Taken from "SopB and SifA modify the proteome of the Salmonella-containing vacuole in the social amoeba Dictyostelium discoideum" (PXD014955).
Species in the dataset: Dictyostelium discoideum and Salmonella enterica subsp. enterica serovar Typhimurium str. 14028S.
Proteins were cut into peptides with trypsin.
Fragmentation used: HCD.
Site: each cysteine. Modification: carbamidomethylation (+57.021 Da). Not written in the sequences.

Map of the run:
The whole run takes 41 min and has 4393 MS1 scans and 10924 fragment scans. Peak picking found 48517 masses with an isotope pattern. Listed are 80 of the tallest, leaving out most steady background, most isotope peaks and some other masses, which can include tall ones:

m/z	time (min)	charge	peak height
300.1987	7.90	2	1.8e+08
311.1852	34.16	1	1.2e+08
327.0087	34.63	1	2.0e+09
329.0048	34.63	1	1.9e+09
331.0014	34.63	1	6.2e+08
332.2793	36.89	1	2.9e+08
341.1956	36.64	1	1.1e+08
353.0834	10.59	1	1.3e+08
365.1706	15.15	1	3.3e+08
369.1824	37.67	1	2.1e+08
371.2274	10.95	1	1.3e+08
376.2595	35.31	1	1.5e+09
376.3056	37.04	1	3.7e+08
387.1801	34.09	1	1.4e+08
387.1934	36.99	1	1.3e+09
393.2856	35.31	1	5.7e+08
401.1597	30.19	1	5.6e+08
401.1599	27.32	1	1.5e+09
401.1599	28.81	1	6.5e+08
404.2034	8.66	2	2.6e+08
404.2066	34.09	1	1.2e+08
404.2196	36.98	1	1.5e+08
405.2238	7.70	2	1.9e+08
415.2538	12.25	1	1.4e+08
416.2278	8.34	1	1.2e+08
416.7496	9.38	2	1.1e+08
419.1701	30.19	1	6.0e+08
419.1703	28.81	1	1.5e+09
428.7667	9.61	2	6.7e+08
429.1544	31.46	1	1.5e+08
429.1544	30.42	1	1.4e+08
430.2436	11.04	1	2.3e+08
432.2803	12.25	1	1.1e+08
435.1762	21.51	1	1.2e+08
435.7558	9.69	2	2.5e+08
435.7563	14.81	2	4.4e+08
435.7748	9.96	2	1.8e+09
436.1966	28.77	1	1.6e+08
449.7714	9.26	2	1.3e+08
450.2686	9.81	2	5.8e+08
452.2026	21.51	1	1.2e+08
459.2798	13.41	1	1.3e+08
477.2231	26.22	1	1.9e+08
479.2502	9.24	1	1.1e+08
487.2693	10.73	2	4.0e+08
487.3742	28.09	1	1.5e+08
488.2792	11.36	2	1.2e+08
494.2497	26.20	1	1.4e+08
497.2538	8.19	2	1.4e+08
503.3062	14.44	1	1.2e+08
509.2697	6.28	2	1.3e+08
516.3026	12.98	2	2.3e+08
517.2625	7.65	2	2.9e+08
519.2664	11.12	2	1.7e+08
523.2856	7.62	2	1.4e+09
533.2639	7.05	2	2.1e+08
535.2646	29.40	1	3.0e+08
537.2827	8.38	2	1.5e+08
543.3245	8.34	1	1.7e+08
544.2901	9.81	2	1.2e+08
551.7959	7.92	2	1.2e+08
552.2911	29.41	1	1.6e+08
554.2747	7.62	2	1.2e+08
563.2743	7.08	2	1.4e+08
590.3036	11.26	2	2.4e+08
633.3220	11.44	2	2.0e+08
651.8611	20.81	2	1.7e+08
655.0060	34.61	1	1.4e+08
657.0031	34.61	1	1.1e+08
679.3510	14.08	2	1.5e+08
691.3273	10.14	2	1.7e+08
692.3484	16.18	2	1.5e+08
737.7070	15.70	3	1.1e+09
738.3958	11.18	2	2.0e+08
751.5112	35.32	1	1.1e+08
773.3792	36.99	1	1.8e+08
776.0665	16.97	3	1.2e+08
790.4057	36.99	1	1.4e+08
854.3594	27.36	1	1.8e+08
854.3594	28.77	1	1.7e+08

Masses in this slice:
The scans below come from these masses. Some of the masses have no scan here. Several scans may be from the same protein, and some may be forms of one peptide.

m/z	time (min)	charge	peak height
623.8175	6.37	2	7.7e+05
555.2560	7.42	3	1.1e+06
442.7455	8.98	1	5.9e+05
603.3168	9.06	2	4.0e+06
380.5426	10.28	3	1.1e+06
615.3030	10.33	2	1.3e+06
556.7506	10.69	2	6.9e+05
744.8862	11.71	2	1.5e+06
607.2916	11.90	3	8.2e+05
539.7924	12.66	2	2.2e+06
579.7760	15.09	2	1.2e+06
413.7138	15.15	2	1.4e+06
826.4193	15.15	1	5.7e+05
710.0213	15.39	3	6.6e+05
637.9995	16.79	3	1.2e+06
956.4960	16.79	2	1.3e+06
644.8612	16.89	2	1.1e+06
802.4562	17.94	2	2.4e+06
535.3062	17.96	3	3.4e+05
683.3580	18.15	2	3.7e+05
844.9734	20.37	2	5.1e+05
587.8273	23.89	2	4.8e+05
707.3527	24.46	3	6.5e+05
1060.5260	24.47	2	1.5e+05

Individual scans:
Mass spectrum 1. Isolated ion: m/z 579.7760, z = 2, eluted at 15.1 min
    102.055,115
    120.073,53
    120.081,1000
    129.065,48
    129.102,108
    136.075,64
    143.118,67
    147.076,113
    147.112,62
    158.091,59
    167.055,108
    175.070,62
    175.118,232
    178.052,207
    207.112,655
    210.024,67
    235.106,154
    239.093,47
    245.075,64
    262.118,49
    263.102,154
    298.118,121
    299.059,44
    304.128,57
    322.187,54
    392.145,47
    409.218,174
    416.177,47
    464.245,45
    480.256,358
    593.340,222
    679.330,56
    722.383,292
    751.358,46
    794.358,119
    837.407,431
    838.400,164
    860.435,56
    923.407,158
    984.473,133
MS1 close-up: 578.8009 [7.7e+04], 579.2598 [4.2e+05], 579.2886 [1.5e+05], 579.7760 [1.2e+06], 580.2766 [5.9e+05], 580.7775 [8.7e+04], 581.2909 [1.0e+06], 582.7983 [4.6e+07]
First choice: SSFDEIASFR (confident, 99%)
Source protein: Ras-like protein rasG (rasG, P15064)
Identified fragments: immonium E (102.055) | immonium F (120.081) | a2 (147.076) | y1-NH3 (158.091) | b2 (175.070) | y1 (175.118) | int SF-CO (207.112) | int SF (235.106) | int DE (245.075) | int FD (263.102) | b3-H2O (304.128) | y2 (322.187) | int FDE (392.145) | y3 (409.218) | y4 (480.256) | y5 (593.340) | y6 (722.383) | y7 (837.407) | y8 (984.473)

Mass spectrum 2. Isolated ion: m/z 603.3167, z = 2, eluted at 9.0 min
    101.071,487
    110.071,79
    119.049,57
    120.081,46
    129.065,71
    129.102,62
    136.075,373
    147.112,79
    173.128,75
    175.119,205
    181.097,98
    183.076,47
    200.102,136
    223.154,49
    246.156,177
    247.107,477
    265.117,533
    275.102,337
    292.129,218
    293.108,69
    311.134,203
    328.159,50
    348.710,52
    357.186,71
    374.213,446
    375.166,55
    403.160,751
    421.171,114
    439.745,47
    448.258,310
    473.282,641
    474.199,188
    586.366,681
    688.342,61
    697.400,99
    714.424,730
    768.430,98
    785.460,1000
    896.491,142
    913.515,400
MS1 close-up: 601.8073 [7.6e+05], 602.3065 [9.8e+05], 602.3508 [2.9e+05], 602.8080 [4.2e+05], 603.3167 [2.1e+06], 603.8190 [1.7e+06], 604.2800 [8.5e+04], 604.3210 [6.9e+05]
First choice: EYQAQLVQAR (confident, 99%)
Source protein: J domain-containing protein (dnajc13, Q54LZ3)
Identified fragments: immonium Q (101.071) | immonium Y (136.075) | y1 (175.119) | int QA (200.102) | y2 (246.156) | a2 (265.117) | b2-H2O (275.102) | int YQ (292.129) | int QAQ (328.159) | y3-NH3 (357.186) | y3 (374.213) | b3-H2O (403.160) | b3 (421.171) | y4 (473.282) | b4-H2O (474.199) | y5 (586.366) | y6-NH3 (697.400) | y6 (714.424) | y7-NH3 (768.430) | y7 (785.460) | y8-NH3 (896.491) | y8 (913.515)

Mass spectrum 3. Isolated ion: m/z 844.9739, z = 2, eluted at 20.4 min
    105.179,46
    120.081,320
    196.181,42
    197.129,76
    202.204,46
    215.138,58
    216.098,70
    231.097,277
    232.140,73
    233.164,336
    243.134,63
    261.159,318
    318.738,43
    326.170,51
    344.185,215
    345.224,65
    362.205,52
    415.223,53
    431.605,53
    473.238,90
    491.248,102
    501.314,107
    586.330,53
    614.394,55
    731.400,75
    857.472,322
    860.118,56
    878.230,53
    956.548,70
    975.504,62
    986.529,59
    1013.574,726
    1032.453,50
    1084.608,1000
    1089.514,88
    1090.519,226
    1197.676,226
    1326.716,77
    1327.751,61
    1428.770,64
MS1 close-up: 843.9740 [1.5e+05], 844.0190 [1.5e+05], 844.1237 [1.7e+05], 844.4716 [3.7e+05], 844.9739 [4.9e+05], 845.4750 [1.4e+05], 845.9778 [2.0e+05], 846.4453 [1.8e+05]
First choice: FLTEIAGVNELGVLGR with an M+1 precursor (confident, 99%)
Source protein: NADH-ubiquinone oxidoreductase 75 kDa subunit (nad11, Q34312)
Identified fragments: immonium F (120.081) | int LT-H2O (197.129) | int LT (215.138) | int TE (231.097) | y2 (232.140) | a2 (233.164) | int EI (243.134) | b2 (261.159) | y3 (345.224) | b3 (362.205) | b4-H2O (473.238) | b4 (491.248) | y5 (501.314) | b5-H2O (586.330) | y6 (614.394) | y8 (857.472) | y9 (956.548) | y10 (1013.574) | y11 (1084.608) | y12 (1197.676) | y13 (1326.716)

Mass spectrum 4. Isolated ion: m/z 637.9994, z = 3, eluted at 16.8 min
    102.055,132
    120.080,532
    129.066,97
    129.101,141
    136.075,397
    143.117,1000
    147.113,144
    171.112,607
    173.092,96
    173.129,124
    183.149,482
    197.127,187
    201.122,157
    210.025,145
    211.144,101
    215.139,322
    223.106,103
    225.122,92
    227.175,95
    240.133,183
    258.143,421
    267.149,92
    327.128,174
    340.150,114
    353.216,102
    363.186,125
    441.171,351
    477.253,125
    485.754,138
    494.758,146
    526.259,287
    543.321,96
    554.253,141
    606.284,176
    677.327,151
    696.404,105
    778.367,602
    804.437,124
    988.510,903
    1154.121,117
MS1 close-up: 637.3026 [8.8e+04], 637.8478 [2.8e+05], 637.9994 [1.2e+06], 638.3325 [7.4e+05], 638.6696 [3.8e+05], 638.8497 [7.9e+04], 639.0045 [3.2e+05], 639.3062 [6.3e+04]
First choice: AVSLPNDNLPLTAECIGK (fairly confident, 90%)
Source protein: J domain-containing protein (dnajc13, Q54LZ3)
Identified fragments: immonium E (102.055) | y1-H2O (129.101) | a2 (143.117) | y1 (147.113) | b2 (171.112) | int TA (173.092) | int SL-CO (173.129) | int LP-CO (183.149) | int LT-H2O (197.127) | int SL (201.122) | int LP (211.144) | int LT (215.139) | b3-H2O (240.133) | b3 (258.143) | int PND (327.128) | b4-H2O (353.216) | int PNDN (441.171) | y4 (477.253) | y9-H2O^2 (485.754) | y9^2 (494.758) | int PNDNL (554.253) | y5 (606.284) | y6 (677.327) | y7 (778.367) | y9 (988.510)

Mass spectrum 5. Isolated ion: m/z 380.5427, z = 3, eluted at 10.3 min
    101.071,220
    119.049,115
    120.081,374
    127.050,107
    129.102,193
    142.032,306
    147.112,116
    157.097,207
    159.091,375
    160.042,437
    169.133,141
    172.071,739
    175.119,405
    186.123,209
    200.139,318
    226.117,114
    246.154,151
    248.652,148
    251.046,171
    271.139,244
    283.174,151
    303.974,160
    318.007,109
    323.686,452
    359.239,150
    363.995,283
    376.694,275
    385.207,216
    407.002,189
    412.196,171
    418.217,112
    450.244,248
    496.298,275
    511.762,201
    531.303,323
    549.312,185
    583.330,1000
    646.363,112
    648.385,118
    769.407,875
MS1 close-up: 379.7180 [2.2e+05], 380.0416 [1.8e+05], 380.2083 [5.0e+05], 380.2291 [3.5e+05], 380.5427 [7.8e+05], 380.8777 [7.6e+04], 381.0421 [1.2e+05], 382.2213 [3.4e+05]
First choice: VGNVWSHLAR with an M+1 precursor (confident, 99%)
Source protein: J domain-containing protein (dnajc13, Q54LZ3)
Identified fragments: a2 (129.102) | b2 (157.097) | immonium W (159.091) | int GN (172.071) | y1 (175.119) | y2 (246.154) | y4^2 (248.652) | b3 (271.139) | y3 (359.239) | y6-NH3^2 (376.694) | y6^2 (385.207) | y4 (496.298) | y9-NH3^2 (511.762) | y5 (583.330) | y6 (769.407)

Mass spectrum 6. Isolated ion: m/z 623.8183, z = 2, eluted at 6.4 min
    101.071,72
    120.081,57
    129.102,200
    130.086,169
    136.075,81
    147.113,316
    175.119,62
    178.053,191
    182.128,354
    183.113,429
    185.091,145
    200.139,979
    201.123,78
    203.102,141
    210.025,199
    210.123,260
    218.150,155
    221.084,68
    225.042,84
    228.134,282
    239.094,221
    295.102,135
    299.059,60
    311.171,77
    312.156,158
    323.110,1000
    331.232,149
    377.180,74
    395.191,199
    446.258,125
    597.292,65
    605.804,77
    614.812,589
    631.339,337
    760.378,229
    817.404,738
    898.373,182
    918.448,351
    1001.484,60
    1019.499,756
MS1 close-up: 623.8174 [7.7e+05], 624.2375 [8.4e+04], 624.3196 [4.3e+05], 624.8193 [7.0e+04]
First choice: QVTTGEGQDLAK (confident, 99%)
Source protein: Ras-like protein rasG (rasG, P15064)
Identified fragments: a1 (101.071) | y1-H2O (129.102) | y1-NH3 (130.086) | y1 (147.113) | int TT-H2O (185.091) | a2 (200.139) | y2-NH3 (201.123) | int TT (203.102) | b2-H2O (210.123) | y2 (218.150) | b2 (228.134) | b3-H2O (311.171) | b3-NH3 (312.156) | y3 (331.232) | y4 (446.258) | p-H2O^2 (614.812) | y6 (631.339) | y7 (760.378) | y8 (817.404) | y9 (918.448) | y10-H2O (1001.484) | y10 (1019.499)

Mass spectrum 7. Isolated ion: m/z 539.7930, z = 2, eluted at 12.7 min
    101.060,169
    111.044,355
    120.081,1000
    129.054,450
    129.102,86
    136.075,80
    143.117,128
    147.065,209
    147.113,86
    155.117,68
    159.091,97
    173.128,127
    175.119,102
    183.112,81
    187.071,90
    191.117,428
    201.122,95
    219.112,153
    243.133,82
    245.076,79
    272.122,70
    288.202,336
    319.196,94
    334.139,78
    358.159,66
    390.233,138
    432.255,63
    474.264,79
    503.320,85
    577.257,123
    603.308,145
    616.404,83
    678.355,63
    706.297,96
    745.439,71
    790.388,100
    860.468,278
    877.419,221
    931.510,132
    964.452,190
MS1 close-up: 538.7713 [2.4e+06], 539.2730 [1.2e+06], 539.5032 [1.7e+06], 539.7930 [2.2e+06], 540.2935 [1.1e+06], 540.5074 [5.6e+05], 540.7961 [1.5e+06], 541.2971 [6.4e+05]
First choice: FADELIATAK (confident, 99%)
Source protein: Fructose-bisphosphate aldolase (fba, Q86A67)
Identified fragments: immonium F (120.081) | y1-H2O (129.102) | y1 (147.113) | int AD (187.071) | a2 (191.117) | y2-NH3 (201.122) | b2 (219.112) | int EL (243.133) | int DE (245.076) | y3 (319.196) | b3 (334.139) | int DEL (358.159) | y4 (390.233) | y5 (503.320) | y6 (616.404) | y7 (745.439) | y8 (860.468) | y9 (931.510)

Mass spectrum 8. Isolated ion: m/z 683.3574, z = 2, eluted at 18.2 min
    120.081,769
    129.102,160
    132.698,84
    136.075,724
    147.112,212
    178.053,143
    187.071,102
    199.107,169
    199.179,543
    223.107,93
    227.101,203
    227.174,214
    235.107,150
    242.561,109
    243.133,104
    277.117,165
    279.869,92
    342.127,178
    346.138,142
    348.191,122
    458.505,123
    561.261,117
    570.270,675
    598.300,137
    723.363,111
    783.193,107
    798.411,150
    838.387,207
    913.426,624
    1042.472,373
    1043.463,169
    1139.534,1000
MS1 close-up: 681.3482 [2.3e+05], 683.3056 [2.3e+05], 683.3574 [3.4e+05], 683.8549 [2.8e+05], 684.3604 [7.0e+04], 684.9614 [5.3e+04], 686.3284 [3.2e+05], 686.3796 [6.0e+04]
First choice: ILPEDTVEFFR (confident, 98%)
Source protein: ATP synthase subunit d, mitochondrial (DDB_G0277213, Q86K89)
Identified fragments: immonium F (120.081) | int PE-CO (199.107) | a2 (199.179) | int PE (227.101) | b2 (227.174) | int EF (277.117) | int PED (342.127) | y9-H2O^2 (561.261) | y9^2 (570.270) | y4 (598.300) | y6 (798.411) | y7 (913.426) | y8 (1042.472) | y9 (1139.534)

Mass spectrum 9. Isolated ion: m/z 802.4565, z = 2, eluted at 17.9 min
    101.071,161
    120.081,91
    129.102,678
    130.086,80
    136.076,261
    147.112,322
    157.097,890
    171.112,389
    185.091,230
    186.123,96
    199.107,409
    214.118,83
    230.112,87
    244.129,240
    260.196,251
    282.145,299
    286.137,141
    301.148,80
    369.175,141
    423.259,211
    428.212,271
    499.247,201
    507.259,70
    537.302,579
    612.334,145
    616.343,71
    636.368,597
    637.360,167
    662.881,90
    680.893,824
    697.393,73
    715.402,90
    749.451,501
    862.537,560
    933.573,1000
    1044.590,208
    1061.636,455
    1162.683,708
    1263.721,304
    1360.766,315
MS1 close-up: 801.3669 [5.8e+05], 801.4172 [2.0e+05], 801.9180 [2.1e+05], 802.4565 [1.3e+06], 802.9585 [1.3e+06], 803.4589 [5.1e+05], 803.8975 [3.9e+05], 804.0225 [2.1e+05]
First choice: GVSPTTQALIVNYLK (confident, 99%)
Source protein: J domain-containing protein (dnajc13, Q54LZ3)
Identified fragments: immonium Q (101.071) | a2 (129.102) | y1-NH3 (130.086) | immonium Y (136.076) | y1 (147.112) | b2 (157.097) | int PT-CO (171.112) | int SP (185.091) | int VN-CO (186.123) | int PT (199.107) | int VN (214.118) | int TQ (230.112) | b3 (244.129) | y2 (260.196) | int SPT (286.137) | int TQA (301.148) | y3 (423.259) | int PTTQ (428.212) | int PTTQA (499.247) | y4 (537.302) | int PTTQAL (612.334) | y5 (636.368) | y12^2 (680.893) | y13-H2O^2 (715.402) | y6 (749.451) | y7 (862.537) | y8 (933.573) | y9 (1061.636) | y10 (1162.683) | y11 (1263.721) | y12 (1360.766)

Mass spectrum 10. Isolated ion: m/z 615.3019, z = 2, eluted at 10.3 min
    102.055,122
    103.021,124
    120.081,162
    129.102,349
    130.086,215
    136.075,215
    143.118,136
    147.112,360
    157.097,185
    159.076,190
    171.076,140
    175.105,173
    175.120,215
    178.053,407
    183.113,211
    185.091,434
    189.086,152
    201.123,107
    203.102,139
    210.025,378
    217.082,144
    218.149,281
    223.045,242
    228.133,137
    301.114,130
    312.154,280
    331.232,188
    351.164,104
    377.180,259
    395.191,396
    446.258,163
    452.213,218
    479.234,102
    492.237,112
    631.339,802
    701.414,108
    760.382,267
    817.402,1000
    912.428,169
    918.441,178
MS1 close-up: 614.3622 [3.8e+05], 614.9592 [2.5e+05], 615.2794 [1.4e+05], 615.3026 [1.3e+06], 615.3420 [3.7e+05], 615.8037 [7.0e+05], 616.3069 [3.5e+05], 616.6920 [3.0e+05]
Compared with scan 6, the neutral mass is about 17.03 Da lighter. The peaks in common include scan 6's y1, y2, y3, y4, y6, y7, y8 and y9.
First choice: [Gln->pyro-Glu]-QVTTGEGQDLAK (confident, 99%)
Source protein: Ras-like protein rasG (rasG, P15064)
Identified fragments: immonium E (102.055) | y1-H2O (129.102) | y1-NH3 (130.086) | y1 (147.112) | int TG (159.076) | int TT-CO (175.105) | a2 (183.113) | int TT-H2O (185.091) | y2-NH3 (201.123) | int TT (203.102) | y2 (218.149) | int GQD (301.114) | b3 (312.154) | y3 (331.232) | b4-H2O (395.191) | y4 (446.258) | b5-H2O (452.213) | y6 (631.339) | y7 (760.382) | y8 (817.402) | y9 (918.441)

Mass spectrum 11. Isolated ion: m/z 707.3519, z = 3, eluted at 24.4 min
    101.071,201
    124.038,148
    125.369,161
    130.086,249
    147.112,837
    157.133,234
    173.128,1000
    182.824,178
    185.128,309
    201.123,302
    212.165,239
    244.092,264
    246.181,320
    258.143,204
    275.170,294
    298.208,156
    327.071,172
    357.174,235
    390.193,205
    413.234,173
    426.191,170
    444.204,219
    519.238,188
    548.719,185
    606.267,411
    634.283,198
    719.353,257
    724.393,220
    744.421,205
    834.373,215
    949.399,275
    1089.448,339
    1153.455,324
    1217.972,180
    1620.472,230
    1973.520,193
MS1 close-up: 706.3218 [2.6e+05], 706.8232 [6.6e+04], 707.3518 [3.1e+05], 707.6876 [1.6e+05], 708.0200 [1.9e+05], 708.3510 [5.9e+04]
First choice: SLQDIIAILGM[Oxidation]DDLSEDQK (confident, 99%)
Source protein: ATP synthase F(1) complex catalytic subunit beta, mitochondrial (atp5f1b, Q55CS9)
Identified fragments: immonium Q (101.071) | y1-NH3 (130.086) | y1 (147.112) | int IA-CO (157.133) | a2 (173.128) | int IA (185.128) | b2 (201.123) | int QD (244.092) | y2-NH3 (258.143) | y2 (275.170) | int IIA (298.208) | int LQD (357.174) | y3 (390.193) | int DIIA (413.234) | b4-H2O (426.191) | b4 (444.204) | y4 (519.238) | y9^2 (548.719) | y5 (606.267) | y6 (719.353) | b7-NH3 (724.393) | y7 (834.373) | y8 (949.399) | y10 (1153.455)

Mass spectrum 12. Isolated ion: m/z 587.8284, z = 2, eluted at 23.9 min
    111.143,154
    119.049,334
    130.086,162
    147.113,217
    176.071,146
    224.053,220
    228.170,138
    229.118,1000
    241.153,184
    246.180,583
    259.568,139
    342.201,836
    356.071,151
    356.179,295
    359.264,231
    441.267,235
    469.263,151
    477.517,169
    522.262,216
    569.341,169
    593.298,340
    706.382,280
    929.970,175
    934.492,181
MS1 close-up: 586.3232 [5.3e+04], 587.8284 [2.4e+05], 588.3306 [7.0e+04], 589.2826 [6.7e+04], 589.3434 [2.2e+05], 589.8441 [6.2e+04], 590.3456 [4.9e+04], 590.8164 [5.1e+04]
First choice: [Formyl]-VIDLLAPYSR (fairly confident, 85%)
Source protein: ATP synthase F(1) complex catalytic subunit beta, mitochondrial (atp5f1b, Q55CS9)
Identified fragments: b2 (241.153) | int IDL (342.201) | b3 (356.179) | a4 (441.267) | b4 (469.263) | y4 (522.262) | y5 (593.298) | y6 (706.382) | y8 (934.492)

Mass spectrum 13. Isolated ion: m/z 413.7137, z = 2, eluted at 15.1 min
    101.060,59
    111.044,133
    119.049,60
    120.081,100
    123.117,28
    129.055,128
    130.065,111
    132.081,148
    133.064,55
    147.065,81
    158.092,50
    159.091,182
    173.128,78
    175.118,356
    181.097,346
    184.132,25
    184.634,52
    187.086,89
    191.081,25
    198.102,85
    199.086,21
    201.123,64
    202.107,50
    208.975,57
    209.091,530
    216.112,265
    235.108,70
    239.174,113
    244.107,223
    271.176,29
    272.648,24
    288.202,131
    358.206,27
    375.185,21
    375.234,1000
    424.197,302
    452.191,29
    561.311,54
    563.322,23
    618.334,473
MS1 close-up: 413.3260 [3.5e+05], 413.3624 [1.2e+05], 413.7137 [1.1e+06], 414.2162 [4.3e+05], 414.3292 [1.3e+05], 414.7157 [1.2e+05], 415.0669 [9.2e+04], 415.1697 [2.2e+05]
First choice: [Gln->pyro-Glu]-QPGWSLR (confident, 99%)
Source protein: J domain-containing protein (dnajc13, Q54LZ3)
Identified fragments: y1-NH3 (158.092) | immonium W (159.091) | int SL-CO (173.128) | y1 (175.118) | a2 (181.097) | b2-H2O (191.081) | int SL (201.123) | b2 (209.091) | int GW-CO (216.112) | int GW (244.107) | y2-NH3 (271.176) | y4-NH3^2 (272.648) | y2 (288.202) | y3-NH3 (358.206) | y3 (375.234) | a4 (424.197) | b4 (452.191) | y4 (561.311) | y5 (618.334)

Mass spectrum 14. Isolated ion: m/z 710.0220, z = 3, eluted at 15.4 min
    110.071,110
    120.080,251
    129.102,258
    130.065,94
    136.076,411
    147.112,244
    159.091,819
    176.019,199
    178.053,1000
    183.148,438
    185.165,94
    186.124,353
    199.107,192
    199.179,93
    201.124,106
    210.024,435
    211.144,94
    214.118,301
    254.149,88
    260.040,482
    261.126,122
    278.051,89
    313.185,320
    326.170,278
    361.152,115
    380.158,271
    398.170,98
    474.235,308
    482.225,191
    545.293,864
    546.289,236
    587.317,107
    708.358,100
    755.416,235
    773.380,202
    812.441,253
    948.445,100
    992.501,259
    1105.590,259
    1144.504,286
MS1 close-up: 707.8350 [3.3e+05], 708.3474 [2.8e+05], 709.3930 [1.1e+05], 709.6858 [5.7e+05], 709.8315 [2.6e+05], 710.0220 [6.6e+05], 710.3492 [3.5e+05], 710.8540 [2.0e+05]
First choice: IM[Oxidation]NVIGEPIDGCGPIPATEK with an M+1 precursor (fairly confident, 90%)
Source protein: ATP synthase F(1) complex catalytic subunit beta, mitochondrial (atp5f1b, Q55CS9)
Identified fragments: y1-H2O (129.102) | y2-NH3^2 (130.065) | y1 (147.112) | b2 (261.126) | int PID (326.170) | int M[Oxidation]NV (361.152) | b4 (474.235) | y5 (545.293) | b5 (587.317) | y7 (755.416) | b7 (773.380) | y8 (812.441) | y11 (1144.504)

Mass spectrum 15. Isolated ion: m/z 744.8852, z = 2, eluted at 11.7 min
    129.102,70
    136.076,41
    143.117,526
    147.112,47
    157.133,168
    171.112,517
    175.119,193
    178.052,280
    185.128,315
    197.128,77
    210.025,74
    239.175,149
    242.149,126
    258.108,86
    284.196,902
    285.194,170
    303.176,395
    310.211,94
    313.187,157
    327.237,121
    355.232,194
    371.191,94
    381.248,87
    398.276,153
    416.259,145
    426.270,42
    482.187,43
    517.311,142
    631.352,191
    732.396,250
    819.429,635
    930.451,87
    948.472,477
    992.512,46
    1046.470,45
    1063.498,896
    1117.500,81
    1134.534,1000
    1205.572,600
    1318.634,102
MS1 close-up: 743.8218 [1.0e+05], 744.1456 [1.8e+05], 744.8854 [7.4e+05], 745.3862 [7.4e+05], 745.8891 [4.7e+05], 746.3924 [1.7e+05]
First choice: GILAADESTNTIGAR (confident, 99%)
Source protein: Fructose-bisphosphate aldolase (fba, Q86A67)
Identified fragments: a2 (143.117) | int LA-CO (157.133) | b2 (171.112) | y1 (175.119) | int LA (185.128) | int IGA (242.149) | int AAD (258.108) | b3 (284.196) | y3 (303.176) | a4 (327.237) | b4 (355.232) | int LAAD (371.191) | a5 (398.276) | y4 (416.259) | b5 (426.270) | y5 (517.311) | y6 (631.352) | y7 (732.396) | y8 (819.429) | y9 (948.472) | y10-NH3 (1046.470) | y10 (1063.498) | y11-NH3 (1117.500) | y11 (1134.534) | y12 (1205.572)

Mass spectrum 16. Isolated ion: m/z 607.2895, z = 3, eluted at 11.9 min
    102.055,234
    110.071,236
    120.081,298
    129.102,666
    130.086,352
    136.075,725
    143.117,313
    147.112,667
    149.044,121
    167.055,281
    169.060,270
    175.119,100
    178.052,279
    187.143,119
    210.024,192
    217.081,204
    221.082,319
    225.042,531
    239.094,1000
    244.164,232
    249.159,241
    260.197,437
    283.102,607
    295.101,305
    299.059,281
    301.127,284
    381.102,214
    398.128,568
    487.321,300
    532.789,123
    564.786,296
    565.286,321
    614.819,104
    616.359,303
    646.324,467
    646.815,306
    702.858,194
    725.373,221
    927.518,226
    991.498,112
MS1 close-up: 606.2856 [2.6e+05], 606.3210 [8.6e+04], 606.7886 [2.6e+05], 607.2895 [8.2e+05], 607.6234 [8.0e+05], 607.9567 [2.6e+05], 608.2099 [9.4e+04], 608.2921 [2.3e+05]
First choice: EGNDLYHEM[Oxidation]VEAGVIK (confident, 99%)
Source protein: ATP synthase F(1) complex catalytic subunit beta, mitochondrial (atp5f1b, Q55CS9)
Identified fragments: a1 (102.055) | immonium H (110.071) | y1-H2O (129.102) | y1-NH3 (130.086) | immonium Y (136.075) | y1 (147.112) | b2-H2O (169.060) | y5^2 (244.164) | y2 (260.197) | b3-H2O (283.102) | int YH (301.127) | b4-H2O (398.128) | y5 (487.321) | y10-CH4SO^2 (532.789) | y10^2 (564.786) | y10^2 isotope (565.286) | y6 (616.359) | y11^2 (646.324) | y12^2 (702.858) | y9 (991.498)

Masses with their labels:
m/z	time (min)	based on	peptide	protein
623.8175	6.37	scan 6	QVTTGEGQDLAK	rasG
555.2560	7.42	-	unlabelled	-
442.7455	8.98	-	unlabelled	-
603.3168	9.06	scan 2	EYQAQLVQAR	dnajc13
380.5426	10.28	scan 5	VGNVWSHLAR with an M+1 precursor	dnajc13
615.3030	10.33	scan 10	[Gln->pyro-Glu]-QVTTGEGQDLAK	rasG
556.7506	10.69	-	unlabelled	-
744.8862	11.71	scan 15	GILAADESTNTIGAR	fba
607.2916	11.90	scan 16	EGNDLYHEM[Oxidation]VEAGVIK	atp5f1b
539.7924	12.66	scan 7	FADELIATAK	fba
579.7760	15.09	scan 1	SSFDEIASFR	rasG
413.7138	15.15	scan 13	[Gln->pyro-Glu]-QPGWSLR	dnajc13
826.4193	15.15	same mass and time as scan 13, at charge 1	[Gln->pyro-Glu]-QPGWSLR	dnajc13
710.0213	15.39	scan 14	IM[Oxidation]NVIGEPIDGCGPIPATEK with an M+1 precursor	atp5f1b
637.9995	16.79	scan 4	AVSLPNDNLPLTAECIGK	dnajc13
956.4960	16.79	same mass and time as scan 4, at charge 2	AVSLPNDNLPLTAECIGK	dnajc13
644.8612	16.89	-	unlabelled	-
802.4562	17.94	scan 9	GVSPTTQALIVNYLK	dnajc13
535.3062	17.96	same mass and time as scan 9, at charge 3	GVSPTTQALIVNYLK	dnajc13
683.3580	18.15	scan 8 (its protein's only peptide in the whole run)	ILPEDTVEFFR	ATP synthase subunit d, mitochondrial (Q86K89) (rests on one peptide)
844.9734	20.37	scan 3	FLTEIAGVNELGVLGR with an M+1 precursor	nad11
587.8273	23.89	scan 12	[Formyl]-VIDLLAPYSR	atp5f1b
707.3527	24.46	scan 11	SLQDIIAILGM[Oxidation]DDLSEDQK	atp5f1b
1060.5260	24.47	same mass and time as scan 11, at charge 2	SLQDIIAILGM[Oxidation]DDLSEDQK	atp5f1b

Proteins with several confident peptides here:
- Scans 1, 6 and 10: 2 peptides of Ras-like protein rasG (rasG, P15064). These scans cover residues 88-97 and 125-136 of its 189 residues.
- Scans 2, 4, 5, 9 and 13: 5 peptides of J domain-containing protein (dnajc13, Q54LZ3). These scans cover residues 2292-2301, 2339-2345, 2440-2467 and 2501-2515 of its 2592 residues.
- Scans 7 and 15: 2 peptides of Fructose-bisphosphate aldolase (fba, Q86A67). These scans cover residues 5-14 and 22-36 of its 357 residues.
- Scans 11, 12, 14 and 16: 4 peptides of ATP synthase F(1) complex catalytic subunit beta, mitochondrial (atp5f1b, Q55CS9). These scans cover residues 194-213, 239-248, 292-307 and 483-501 of its 651 residues.